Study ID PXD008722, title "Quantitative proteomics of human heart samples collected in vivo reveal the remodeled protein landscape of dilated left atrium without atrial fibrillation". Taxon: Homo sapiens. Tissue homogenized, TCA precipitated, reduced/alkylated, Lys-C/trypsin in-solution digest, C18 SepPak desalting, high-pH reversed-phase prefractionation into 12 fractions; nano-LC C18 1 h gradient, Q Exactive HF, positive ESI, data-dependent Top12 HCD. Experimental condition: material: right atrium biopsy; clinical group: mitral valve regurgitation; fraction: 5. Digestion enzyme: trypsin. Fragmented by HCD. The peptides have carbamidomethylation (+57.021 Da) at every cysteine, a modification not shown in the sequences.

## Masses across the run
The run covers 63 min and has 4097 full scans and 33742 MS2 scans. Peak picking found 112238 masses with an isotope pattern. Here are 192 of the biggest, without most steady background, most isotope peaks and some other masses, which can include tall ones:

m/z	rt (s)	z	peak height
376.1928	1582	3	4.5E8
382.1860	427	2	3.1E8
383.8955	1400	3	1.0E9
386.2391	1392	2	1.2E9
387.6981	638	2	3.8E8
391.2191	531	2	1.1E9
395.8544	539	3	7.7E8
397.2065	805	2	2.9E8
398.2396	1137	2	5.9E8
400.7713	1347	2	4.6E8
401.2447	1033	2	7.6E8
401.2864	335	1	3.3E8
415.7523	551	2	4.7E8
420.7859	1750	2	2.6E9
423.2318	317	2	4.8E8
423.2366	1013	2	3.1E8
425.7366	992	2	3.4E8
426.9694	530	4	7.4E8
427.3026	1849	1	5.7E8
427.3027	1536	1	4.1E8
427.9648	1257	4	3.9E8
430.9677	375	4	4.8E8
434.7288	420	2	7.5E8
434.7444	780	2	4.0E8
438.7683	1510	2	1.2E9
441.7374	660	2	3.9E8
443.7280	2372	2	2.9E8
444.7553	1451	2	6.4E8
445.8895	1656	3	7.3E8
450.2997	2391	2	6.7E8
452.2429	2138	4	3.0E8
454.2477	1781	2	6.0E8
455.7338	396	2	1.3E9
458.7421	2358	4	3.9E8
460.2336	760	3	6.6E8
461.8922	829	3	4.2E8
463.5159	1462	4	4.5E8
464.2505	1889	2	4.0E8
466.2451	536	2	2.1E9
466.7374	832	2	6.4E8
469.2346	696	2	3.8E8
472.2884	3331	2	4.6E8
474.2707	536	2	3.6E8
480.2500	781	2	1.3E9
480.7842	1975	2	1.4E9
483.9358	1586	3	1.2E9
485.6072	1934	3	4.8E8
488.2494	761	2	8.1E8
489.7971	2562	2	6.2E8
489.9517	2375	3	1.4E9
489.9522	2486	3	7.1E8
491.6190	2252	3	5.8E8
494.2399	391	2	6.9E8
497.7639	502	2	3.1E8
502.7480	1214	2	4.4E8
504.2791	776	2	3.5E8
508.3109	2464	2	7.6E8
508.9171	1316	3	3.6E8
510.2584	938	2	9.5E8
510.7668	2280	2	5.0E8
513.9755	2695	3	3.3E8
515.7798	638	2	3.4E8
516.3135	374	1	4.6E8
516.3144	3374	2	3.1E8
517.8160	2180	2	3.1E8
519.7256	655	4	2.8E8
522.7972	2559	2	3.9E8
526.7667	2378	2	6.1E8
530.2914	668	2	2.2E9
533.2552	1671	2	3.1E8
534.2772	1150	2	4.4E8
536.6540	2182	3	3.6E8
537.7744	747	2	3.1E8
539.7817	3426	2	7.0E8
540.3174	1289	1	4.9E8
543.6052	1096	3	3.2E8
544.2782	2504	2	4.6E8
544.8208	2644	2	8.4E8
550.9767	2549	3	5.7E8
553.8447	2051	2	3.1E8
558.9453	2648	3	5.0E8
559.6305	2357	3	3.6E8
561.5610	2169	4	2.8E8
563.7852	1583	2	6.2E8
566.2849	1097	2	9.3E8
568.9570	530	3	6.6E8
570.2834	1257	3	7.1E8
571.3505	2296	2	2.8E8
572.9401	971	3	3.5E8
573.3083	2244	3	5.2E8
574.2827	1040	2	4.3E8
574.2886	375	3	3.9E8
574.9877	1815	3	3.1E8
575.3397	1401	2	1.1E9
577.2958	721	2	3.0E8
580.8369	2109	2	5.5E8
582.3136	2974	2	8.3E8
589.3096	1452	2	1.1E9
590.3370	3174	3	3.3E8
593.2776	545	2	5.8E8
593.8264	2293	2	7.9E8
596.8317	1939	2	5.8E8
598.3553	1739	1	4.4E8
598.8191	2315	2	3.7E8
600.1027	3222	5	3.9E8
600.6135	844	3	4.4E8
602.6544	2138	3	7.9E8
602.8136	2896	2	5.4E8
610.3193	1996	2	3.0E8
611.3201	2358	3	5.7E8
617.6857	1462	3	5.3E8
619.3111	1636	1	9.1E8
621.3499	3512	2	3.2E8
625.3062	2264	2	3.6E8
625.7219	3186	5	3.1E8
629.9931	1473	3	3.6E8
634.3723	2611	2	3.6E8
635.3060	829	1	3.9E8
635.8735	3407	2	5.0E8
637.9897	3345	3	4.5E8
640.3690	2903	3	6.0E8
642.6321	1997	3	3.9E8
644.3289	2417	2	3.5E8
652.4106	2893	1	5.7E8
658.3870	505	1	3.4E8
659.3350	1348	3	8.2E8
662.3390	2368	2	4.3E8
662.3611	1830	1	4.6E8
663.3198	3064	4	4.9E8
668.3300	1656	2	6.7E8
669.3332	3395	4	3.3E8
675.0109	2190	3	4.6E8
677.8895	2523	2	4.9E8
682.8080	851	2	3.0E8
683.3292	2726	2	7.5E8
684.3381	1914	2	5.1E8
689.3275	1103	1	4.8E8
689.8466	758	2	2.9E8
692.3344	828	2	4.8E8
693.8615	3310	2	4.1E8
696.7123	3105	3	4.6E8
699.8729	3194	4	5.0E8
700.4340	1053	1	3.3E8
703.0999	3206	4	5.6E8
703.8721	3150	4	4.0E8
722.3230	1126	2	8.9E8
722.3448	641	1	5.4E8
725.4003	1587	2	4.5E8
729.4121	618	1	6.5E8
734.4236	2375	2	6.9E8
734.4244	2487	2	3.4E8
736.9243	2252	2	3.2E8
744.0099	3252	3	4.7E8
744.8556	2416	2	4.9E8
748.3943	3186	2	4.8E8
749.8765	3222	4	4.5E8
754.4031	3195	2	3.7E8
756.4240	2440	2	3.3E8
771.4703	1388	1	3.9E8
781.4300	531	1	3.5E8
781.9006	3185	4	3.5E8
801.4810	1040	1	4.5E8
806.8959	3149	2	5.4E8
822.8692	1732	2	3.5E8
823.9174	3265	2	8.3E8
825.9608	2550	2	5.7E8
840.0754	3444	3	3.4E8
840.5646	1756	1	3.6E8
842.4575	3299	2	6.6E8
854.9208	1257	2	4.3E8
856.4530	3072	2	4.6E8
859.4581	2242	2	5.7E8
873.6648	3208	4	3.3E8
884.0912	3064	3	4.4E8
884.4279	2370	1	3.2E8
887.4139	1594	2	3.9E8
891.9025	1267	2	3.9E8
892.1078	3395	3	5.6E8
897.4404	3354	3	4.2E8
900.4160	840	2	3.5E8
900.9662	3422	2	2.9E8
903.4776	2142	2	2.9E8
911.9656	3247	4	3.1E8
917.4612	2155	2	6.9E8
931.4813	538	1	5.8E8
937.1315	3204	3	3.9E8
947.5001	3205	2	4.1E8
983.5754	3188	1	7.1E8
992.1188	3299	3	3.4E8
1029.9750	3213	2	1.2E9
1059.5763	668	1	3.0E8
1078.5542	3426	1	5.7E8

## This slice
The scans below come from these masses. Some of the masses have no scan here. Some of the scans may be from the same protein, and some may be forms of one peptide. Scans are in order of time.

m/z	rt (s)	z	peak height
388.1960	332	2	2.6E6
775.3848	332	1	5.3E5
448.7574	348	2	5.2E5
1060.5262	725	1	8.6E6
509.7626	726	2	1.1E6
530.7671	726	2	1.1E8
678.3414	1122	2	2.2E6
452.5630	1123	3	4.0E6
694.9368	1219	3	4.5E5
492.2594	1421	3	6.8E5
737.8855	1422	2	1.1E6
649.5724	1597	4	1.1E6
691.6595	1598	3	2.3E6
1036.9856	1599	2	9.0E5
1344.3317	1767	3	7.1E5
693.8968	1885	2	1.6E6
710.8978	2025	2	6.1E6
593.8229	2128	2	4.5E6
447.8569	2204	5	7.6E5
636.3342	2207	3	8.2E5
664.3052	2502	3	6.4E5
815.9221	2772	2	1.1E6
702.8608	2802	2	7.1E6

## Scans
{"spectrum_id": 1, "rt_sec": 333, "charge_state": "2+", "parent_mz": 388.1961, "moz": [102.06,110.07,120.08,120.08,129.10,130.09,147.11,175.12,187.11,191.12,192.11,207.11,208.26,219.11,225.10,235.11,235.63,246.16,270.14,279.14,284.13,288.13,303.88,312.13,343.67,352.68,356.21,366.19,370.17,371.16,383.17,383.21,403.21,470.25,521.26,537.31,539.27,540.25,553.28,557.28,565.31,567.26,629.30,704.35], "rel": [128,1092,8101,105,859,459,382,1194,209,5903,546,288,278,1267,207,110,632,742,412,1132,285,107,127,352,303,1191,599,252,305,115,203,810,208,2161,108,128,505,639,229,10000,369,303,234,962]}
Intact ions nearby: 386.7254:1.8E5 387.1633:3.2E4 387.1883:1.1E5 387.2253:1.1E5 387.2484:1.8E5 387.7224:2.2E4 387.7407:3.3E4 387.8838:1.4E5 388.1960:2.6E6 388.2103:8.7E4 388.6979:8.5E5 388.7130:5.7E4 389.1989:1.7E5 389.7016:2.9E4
Peptide: AFSSHAR 99%
Protein: Protein phosphatase Mn(2+)-dependent 1K (PPM1K, Q8N3J5)
Assignments:
110.07 → immonium H
120.08 → immonium F
175.12 → y1
191.12 → a2
207.11 → int(FS-CO)
219.11 → b2
225.10 → int(SH)
235.11 → int(FS)
235.63 → y4++
246.16 → y2
270.14 → y5-H2O++
279.14 → y5++
288.13 → b3-H2O
312.13 → int(SSH)
343.67 → y6-H2O++
352.68 → y6++
366.19 → y3-NH3
383.17 → int(SSHA)
383.21 → y3
470.25 → y4
539.27 → y5-H2O
540.25 → y5-NH3
557.28 → y5
704.35 → y6

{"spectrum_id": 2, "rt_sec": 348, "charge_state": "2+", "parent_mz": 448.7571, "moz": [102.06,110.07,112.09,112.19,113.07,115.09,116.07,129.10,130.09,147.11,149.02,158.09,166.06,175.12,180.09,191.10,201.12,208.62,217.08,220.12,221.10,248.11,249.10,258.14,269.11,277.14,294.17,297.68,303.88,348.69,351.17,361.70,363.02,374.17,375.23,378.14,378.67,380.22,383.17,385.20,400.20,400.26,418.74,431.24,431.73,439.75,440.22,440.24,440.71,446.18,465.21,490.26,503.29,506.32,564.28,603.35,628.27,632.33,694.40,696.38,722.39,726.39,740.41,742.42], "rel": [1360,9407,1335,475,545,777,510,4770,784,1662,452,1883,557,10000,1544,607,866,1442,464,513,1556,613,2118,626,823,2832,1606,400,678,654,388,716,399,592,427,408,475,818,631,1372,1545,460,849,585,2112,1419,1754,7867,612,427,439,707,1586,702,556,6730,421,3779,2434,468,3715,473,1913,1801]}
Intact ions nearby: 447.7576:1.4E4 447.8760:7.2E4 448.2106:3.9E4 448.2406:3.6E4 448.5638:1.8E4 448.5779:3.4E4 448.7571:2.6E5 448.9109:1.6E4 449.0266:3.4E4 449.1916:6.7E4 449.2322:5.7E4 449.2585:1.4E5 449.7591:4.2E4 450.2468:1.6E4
Peptide: HRLVSER 70%
Assignments:
102.06 → immonium E
110.07 → immonium H
112.09 → immonium R-NH3
158.09 → y1-NH3
175.12 → y1
217.08 → int(SE)
277.14 → b2-NH3
294.17 → b2
361.70 → b6++
374.17 → y3-NH3
380.22 → y6++
439.75 → parent-H2O++
440.24 → parent-NH3++
490.26 → y4
506.32 → b4
603.35 → y5
694.40 → a6
722.39 → b6
742.42 → y6-NH3

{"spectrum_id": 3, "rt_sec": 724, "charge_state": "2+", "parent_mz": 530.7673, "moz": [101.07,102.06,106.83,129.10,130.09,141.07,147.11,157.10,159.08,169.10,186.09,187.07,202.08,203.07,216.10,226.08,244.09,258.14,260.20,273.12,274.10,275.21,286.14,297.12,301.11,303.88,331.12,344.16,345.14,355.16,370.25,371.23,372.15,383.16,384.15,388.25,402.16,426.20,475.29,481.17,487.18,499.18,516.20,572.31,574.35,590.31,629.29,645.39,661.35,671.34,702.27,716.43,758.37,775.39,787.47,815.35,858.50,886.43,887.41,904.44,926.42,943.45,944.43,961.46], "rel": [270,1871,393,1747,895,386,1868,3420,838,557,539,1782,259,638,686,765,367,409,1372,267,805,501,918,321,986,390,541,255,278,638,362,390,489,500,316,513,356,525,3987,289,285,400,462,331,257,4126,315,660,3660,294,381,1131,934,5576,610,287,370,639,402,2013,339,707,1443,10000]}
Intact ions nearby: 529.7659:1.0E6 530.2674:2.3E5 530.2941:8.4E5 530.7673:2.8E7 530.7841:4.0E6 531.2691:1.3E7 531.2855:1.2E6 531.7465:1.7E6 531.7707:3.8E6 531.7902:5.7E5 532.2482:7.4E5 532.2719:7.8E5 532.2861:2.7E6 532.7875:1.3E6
Peptide: VGENADSQIK 99%
Protein: Histone H1.0 (H1-0, P07305)
Assignments:
101.07 → immonium Q
102.06 → immonium E
129.10 → a2
130.09 → y1-NH3
147.11 → y1
157.10 → b2
159.08 → int(GE-CO)
186.09 → int(NA)
187.07 → int(GE)
203.07 → int(DS)
216.10 → int(SQ)
226.08 → int(EN-H2O)
244.09 → int(EN)
258.14 → a3
260.20 → y2
274.10 → int(ADS)
286.14 → b3
301.11 → int(GEN)
331.12 → int(DSQ)
370.25 → y3-H2O
371.23 → y3-NH3
372.15 → int(GENA)
383.16 → b4-NH3
388.25 → y3
402.16 → int(ADSQ)
475.29 → y4
572.31 → y5-H2O
590.31 → y5
661.35 → y6
758.37 → y7-NH3
775.39 → y7
886.43 → y8-H2O
887.41 → y8-NH3
904.44 → y8
943.45 → y9-H2O
944.43 → y9-NH3
961.46 → y9
Likely co-fragmented peptide: SNAAAAALDKK (2+, m/z 530.29): b2 202.08, b3 273.12, y2 275.21, b4 344.16, y5 574.35, y6 645.39, y7 716.43, y8 787.47, y9 858.50

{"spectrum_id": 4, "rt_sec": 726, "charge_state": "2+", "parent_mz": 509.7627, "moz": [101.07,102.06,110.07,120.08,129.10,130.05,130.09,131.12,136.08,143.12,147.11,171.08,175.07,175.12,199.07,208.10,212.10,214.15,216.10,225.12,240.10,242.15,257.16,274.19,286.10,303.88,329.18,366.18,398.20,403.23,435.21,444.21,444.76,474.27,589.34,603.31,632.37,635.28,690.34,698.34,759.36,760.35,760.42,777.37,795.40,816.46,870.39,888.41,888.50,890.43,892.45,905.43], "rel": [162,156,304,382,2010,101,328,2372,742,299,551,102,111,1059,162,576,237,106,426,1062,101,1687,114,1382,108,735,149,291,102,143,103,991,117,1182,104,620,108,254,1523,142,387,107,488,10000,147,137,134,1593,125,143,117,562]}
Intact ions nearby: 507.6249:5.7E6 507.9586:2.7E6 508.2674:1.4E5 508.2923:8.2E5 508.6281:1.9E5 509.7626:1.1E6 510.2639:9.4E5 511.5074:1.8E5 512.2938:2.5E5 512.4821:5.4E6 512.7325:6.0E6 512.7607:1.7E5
Peptide: LQSSEAEVR 99%
Protein: Ribosome-binding protein 1 (RRBP1, Q9P2E9)
Assignments:
101.07 → immonium Q
102.06 → immonium E
175.07 → int(SS)
175.12 → y1
214.15 → a2
216.10 → int(QS)
225.12 → b2-NH3
242.15 → b2
257.16 → y2-NH3
274.19 → y2
329.18 → b3
398.20 → b4-H2O
403.23 → y3
444.21 → y8-H2O++
474.27 → y4
603.31 → y5
690.34 → y6
759.36 → y7-H2O
760.35 → y7-NH3
777.37 → y7
888.41 → y8-NH3
905.43 → y8

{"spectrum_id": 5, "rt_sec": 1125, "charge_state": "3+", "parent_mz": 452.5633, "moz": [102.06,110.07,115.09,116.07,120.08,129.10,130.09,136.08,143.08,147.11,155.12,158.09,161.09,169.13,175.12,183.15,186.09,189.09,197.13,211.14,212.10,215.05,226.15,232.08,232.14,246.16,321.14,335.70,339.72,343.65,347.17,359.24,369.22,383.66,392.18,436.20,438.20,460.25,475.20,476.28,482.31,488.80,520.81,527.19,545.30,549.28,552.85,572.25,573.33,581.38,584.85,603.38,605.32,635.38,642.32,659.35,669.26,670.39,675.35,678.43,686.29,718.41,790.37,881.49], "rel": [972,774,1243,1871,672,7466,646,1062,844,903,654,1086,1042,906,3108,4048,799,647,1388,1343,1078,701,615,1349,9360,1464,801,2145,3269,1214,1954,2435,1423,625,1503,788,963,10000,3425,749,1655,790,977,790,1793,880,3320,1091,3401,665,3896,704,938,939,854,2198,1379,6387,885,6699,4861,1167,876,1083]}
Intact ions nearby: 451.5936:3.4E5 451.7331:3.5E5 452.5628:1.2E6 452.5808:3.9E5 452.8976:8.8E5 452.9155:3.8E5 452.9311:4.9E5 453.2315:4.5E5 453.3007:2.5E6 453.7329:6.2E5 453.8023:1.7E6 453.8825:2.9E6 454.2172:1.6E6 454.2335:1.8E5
Peptide: ACKDPNPIIDGR 99%
Protein: RNA-binding protein 24 (RBM24, Q9BX46) (or a close relative)
Assignments:
158.09 → y1-NH3
175.12 → y1
183.15 → int(PI-CO)
211.14 → int(PI)
212.10 → int(PN)
232.08 → b2
232.14 → y2
335.70 → y6++
343.65 → b6++
347.17 → y3
383.66 → b7-NH3++
392.18 → b7++
460.25 → y4
475.20 → b4
572.25 → b5
573.33 → y5
669.26 → b6-NH3
670.39 → y6
686.29 → b6
881.49 → y8
Likely co-fragmented peptide: KVPVIPPR (2+, m/z 453.30): y3 369.22, y4 482.31, y5 581.38, y6 678.43

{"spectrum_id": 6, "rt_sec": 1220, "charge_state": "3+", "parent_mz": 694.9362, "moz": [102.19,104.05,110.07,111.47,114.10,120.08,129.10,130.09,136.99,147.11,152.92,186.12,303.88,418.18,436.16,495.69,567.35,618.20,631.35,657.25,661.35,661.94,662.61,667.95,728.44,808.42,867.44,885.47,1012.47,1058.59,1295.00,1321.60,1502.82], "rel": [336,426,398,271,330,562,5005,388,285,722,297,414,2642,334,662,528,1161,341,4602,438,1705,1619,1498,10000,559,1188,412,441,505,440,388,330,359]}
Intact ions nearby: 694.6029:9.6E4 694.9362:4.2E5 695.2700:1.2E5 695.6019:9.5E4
Peptide: unknown

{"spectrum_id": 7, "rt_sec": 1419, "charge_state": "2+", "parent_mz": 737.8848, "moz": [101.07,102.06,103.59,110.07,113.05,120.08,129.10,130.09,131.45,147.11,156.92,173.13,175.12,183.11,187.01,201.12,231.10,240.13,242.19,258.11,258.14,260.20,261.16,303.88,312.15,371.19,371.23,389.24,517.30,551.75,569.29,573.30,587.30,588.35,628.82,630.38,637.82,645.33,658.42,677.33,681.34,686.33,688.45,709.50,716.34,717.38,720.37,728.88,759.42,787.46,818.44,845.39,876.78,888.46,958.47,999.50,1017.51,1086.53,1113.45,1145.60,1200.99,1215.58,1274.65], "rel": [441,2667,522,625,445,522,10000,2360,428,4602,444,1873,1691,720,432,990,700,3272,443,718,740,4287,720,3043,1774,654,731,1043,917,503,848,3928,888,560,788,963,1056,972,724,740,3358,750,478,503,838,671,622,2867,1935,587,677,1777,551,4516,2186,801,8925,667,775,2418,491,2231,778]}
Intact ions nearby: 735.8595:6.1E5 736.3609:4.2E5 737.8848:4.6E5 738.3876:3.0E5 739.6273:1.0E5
Peptide: LSEKEEEIQELK 99%
Protein: cGMP-dependent protein kinase 1 (PRKG1, Q13976)
Assignments:
101.07 → immonium Q
102.06 → immonium E
129.10 → y1-H2O
130.09 → y1-NH3
147.11 → y1
173.13 → a2
183.11 → b2-H2O
201.12 → b2
240.13 → int(EK-H2O)
242.19 → y2-H2O
258.11 → int(QE)
258.14 → int(EK)
260.20 → y2
312.15 → b3-H2O
371.19 → int(EIQ)
371.23 → y3-H2O
389.24 → y3
517.30 → y4
569.29 → b5-H2O
573.30 → y9++
587.30 → b5
628.82 → y10-H2O++
630.38 → y5
637.82 → y10++
681.34 → y11++
716.34 → b6
728.88 → parent-H2O++
759.42 → y6
845.39 → b7
888.46 → y7
958.47 → b8
999.50 → y8-H2O
1017.51 → y8
1086.53 → b9
1145.60 → y9
1215.58 → b10
1274.65 → y10

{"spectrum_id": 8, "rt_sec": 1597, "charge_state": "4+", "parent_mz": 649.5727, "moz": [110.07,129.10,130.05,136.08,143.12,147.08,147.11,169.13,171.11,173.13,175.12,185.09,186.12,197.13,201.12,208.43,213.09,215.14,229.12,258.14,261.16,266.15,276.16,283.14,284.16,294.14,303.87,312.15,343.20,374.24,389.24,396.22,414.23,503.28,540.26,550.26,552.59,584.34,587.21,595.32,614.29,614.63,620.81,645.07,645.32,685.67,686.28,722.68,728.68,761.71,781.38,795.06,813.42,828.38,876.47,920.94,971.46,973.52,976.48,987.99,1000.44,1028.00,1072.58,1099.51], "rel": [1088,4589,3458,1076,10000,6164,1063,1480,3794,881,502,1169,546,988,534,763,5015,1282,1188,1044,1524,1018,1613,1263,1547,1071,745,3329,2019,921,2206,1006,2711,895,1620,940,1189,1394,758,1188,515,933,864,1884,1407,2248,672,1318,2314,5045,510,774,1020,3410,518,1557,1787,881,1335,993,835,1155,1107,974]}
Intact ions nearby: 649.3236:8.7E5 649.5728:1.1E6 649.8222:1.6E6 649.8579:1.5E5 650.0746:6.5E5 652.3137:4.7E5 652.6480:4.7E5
Peptide: unidentified

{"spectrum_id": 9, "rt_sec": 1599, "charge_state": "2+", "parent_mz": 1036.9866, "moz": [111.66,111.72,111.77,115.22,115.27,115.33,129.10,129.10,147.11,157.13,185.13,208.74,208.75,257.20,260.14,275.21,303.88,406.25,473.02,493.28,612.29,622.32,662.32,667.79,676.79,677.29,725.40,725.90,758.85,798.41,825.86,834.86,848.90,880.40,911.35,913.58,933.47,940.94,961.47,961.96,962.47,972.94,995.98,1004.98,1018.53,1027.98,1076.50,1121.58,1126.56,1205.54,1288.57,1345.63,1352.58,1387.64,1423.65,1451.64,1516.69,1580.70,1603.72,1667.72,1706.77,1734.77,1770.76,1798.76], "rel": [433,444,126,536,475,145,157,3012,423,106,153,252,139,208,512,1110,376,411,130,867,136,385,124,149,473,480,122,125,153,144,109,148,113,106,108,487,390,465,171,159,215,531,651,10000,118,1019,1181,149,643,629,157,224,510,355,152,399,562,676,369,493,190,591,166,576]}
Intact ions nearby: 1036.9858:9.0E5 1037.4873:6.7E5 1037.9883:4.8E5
Peptide: LAEQAERYDEM(+15.99)VESMKK 99%
Protein: 14-3-3 protein epsilon (YWHAE, P62258)
Assignments:
129.10 → y1-H2O
147.11 → y1
157.13 → a2
185.13 → b2
257.20 → y2-H2O
275.21 → y2
406.25 → y3
493.28 → y4
622.32 → y5
667.79 → b11-H2O++
676.79 → b11++
677.29 → b11++ isotope
798.41 → b7
880.40 → y14++
933.47 → y8-CH4SO
961.47 → b8
1004.98 → parent-CH4SO++
1027.98 → parent-H2O++
1076.50 → b9
1205.54 → b10
1352.58 → b11
1387.64 → b12-CH4SO
1423.65 → a12
1451.64 → b12
1516.69 → b13-CH4SO
1580.70 → b13
1603.72 → b14-CH4SO
1667.72 → b14
1734.77 → b15-CH4SO
1770.76 → a15
1798.76 → b15

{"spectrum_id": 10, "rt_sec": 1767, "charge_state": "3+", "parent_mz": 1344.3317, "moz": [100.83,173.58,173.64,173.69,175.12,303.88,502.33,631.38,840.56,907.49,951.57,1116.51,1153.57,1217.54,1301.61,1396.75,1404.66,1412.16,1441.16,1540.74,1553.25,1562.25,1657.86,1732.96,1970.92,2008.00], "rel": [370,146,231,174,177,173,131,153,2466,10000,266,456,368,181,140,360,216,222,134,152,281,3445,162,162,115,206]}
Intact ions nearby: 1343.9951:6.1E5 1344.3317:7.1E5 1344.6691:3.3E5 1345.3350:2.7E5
Peptide: unidentified

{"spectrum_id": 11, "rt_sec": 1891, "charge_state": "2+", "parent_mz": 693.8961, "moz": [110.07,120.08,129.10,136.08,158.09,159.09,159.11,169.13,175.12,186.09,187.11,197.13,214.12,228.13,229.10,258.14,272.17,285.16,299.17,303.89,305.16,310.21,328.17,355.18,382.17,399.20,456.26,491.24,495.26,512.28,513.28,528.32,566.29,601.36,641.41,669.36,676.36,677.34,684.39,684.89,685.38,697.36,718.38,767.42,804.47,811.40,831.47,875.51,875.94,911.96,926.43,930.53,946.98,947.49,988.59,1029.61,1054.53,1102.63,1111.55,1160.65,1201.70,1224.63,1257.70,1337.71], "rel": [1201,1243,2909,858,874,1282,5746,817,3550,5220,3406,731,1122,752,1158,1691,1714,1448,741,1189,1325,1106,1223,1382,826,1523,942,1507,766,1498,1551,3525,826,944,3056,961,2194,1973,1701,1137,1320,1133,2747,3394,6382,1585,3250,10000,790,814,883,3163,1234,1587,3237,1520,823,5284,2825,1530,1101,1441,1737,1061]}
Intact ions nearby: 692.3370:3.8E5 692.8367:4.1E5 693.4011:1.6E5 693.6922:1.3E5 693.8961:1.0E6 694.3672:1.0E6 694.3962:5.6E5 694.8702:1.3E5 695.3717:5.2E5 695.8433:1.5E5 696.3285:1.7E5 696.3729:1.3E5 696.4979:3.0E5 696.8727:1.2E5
Peptide: ANVNLAYLGAKPR 99%
Protein: RNA-binding protein 24 (RBM24, Q9BX46) (or a close relative)
Assignments:
136.08 → immonium Y
158.09 → a2
175.12 → y1
186.09 → b2
214.12 → int(NV)
228.13 → int(NL)
272.17 → y2
285.16 → b3
299.17 → int(NLA)
382.17 → b4-NH3
399.20 → b4
495.26 → b5-NH3
512.28 → b5
528.32 → y5
566.29 → b6-NH3
601.36 → y11++
641.41 → y6
684.89 → parent-H2O++
685.38 → parent-NH3++
804.47 → y7
875.51 → y8
988.59 → y9
1102.63 → y10
1201.70 → y11
Likely co-fragmented peptide: KPMVVLGSSALQR (2+, m/z 693.40): b4 456.26, y7 718.38, y8 831.47, y9 930.53, y10 1029.61, y11 1160.65, y12 1257.70

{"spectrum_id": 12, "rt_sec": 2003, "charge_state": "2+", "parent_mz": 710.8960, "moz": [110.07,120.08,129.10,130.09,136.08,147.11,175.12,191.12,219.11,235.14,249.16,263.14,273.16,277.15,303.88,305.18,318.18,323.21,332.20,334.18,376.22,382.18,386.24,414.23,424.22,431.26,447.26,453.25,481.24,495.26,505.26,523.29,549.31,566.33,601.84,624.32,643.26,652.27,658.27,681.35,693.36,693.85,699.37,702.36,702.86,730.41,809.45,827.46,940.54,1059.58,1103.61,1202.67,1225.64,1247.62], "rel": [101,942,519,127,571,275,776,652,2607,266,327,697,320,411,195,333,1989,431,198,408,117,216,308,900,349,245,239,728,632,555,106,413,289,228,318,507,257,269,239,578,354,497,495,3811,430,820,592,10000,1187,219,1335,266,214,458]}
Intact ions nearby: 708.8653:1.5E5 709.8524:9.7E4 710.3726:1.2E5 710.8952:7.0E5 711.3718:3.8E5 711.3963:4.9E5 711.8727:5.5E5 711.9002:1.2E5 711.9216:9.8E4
Peptide: FAVYLPPKAETGK 99%
Protein: S-formylglutathione hydrolase (ESD, P10768)
Assignments:
120.08 → immonium F
129.10 → y1-H2O
130.09 → y1-NH3
136.08 → immonium Y
147.11 → y1
191.12 → a2
219.11 → b2
235.14 → int(VY-CO)
249.16 → int(YL-CO)
263.14 → int(VY)
277.15 → int(YL)
305.18 → y3
318.18 → b3
323.21 → int(PPK)
334.18 → int(AVY)
376.22 → int(VYL)
414.23 → y8++
447.26 → int(AVYL)
453.25 → a4
481.24 → b4
505.26 → y5
523.29 → int(PPKAE)
601.84 → y11++
730.41 → y7
809.45 → y8-H2O
827.46 → y8
940.54 → y9
1103.61 → y10
1202.67 → y11

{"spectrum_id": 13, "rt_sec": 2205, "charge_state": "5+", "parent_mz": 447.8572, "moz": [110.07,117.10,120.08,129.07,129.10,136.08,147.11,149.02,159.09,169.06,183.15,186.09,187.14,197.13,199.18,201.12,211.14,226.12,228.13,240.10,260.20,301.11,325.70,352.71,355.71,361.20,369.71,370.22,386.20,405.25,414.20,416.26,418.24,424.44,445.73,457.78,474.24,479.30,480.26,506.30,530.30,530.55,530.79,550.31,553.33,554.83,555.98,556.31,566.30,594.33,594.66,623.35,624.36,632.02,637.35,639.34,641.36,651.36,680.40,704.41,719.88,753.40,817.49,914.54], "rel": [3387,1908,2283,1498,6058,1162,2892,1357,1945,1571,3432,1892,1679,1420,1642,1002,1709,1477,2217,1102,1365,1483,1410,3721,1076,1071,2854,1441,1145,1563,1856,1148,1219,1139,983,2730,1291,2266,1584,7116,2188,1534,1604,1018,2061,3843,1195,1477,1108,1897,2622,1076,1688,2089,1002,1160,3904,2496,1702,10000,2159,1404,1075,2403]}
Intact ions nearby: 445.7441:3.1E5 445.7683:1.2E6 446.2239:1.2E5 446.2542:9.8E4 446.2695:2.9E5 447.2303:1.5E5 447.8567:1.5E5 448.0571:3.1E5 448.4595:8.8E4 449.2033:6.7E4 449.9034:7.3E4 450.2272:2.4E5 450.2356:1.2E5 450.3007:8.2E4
Peptide: VQLLDKVHGLALGHEAHLQR with an M+1 precursor 99%
Protein: EMILIN-3 (EMILIN3, Q9NT22)
Assignments:
110.07 → immonium H
228.13 → b2
416.26 → y3
445.73 → y7++
474.24 → y8++
480.26 → y13+++
530.79 → y9++
553.33 → y4
555.98 → y15+++
556.31 → y15+++ isotope
566.30 → y10++
594.33 → y16+++
594.66 → y16+++ isotope
624.36 → y5
632.02 → y17+++
651.36 → y12++
680.40 → b6-NH3
719.88 → y13++
753.40 → y6

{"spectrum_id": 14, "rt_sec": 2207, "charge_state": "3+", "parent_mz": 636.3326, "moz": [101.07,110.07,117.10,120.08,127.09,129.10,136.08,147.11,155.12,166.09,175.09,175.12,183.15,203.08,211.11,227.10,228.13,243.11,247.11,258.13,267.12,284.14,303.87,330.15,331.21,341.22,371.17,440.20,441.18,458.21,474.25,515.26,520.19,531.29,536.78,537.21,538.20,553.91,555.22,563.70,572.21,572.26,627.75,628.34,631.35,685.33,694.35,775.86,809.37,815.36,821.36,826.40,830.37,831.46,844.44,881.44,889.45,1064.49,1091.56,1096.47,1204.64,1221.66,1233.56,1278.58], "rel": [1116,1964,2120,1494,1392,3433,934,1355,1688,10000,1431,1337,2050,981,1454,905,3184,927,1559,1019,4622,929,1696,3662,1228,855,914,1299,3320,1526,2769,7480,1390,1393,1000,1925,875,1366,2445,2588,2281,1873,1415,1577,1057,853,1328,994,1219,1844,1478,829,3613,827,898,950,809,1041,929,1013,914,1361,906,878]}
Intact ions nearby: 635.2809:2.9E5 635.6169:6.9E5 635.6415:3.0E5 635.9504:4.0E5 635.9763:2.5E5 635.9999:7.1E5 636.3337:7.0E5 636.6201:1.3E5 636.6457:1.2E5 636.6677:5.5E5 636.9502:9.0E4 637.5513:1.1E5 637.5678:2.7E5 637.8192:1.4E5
Peptide: no confident match

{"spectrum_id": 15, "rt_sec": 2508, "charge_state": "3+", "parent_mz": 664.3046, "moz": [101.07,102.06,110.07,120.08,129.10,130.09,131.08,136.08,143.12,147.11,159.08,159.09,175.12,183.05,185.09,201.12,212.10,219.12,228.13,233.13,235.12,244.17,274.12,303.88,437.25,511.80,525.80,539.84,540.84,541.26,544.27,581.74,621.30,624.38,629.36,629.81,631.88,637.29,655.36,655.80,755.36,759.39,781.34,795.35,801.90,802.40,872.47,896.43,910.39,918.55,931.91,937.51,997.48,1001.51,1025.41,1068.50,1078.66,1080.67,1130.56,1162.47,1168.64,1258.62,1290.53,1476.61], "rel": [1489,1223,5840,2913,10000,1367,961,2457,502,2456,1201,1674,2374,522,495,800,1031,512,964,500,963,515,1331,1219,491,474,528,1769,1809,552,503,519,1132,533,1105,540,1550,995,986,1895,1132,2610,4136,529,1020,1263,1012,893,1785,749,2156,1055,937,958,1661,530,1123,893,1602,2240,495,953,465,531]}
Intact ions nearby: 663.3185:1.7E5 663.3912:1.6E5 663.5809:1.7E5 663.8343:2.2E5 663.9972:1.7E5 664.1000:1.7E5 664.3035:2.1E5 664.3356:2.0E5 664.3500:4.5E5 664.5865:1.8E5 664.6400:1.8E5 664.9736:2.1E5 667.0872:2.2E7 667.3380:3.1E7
Peptide: KSWLWQHDEPCYWR 99%
Protein: Small ribosomal subunit protein mS34 (MRPS34, P82930)
Assignments:
101.07 → immonium Q
102.06 → immonium E
110.07 → immonium H
136.08 → immonium Y
159.09 → immonium W
175.12 → y1
541.26 → b8++
581.74 → y8++
781.34 → y5
795.35 → y11++
910.39 → y6
931.91 → y13++
1025.41 → y7
1162.47 → y8
1290.53 → y9
1476.61 → y10

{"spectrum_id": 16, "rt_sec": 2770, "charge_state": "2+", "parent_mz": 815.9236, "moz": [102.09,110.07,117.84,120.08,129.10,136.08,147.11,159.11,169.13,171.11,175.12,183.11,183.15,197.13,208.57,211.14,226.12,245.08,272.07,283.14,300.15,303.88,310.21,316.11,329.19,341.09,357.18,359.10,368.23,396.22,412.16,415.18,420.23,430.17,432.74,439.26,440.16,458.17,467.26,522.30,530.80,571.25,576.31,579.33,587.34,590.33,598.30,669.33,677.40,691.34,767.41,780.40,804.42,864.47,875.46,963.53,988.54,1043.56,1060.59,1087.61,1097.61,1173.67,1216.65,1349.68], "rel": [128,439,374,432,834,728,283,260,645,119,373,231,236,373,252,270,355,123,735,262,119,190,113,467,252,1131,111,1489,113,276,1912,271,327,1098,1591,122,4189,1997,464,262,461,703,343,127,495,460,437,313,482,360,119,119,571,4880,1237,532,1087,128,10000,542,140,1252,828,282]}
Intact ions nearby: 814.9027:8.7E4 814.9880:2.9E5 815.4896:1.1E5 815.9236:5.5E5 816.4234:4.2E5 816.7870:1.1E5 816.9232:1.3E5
Peptide: CQ(-17.03)SVLPVPSTHIGPR 75%
Protein: cGMP-dependent protein kinase 1 (PRKG1, Q13976), if the peptide is right
Assignments:
110.07 → immonium H
169.13 → int(PV-CO)
171.11 → int(IG)
175.12 → y1
183.15 → int(LP-CO)
197.13 → int(PV)
211.14 → int(LP)
272.07 → b2
310.21 → int(VLP)
329.19 → y3
341.09 → b3-H2O
359.10 → b3
430.17 → a4
432.74 → y8++
440.16 → b4-H2O
458.17 → b4
530.80 → y10++
571.25 → b5
579.33 → y5
587.34 → y11++
767.41 → y7
864.47 → y8
963.53 → y9
1043.56 → y10-NH3
1060.59 → y10
1173.67 → y11

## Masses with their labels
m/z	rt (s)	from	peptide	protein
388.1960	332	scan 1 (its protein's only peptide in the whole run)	AFSSHAR	PPM1K (rests on one peptide)
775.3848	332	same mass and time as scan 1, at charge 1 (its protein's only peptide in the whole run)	AFSSHAR	PPM1K (rests on one peptide)
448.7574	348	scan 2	HRLVSER (uncertain)	-
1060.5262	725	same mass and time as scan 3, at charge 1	VGENADSQIK	H1-0
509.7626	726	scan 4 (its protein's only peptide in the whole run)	LQSSEAEVR	RRBP1 (rests on one peptide)
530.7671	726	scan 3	VGENADSQIK	H1-0
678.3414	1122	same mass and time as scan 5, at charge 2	ACKDPNPIIDGR	RBM24 (or a close relative)
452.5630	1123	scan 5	ACKDPNPIIDGR	RBM24 (or a close relative)
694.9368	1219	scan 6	unknown	-
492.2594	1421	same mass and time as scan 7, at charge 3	LSEKEEEIQELK	PRKG1
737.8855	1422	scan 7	LSEKEEEIQELK	PRKG1
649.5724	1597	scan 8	unknown	-
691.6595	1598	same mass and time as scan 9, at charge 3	LAEQAERYDEM(+15.99)VESMKK	YWHAE
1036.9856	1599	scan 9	LAEQAERYDEM(+15.99)VESMKK	YWHAE
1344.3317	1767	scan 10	unknown	-
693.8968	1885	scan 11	ANVNLAYLGAKPR	RBM24 (or a close relative)
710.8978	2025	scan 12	FAVYLPPKAETGK	ESD
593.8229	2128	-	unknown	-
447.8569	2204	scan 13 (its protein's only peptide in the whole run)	VQLLDKVHGLALGHEAHLQR with an M+1 precursor	EMILIN3 (rests on one peptide)
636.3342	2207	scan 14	unknown	-
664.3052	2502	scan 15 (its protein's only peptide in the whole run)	KSWLWQHDEPCYWR	MRPS34 (rests on one peptide)
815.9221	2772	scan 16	CQ(-17.03)SVLPVPSTHIGPR (uncertain)	PRKG1, if the peptide is right
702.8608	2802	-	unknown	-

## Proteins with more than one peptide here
- Scans 5 and 11: 2 peptides of RNA-binding protein 24 (RBM24, Q9BX46). These scans cover residues 68-79 and 81-93 of its 236 residues. Each could also come from a close relative.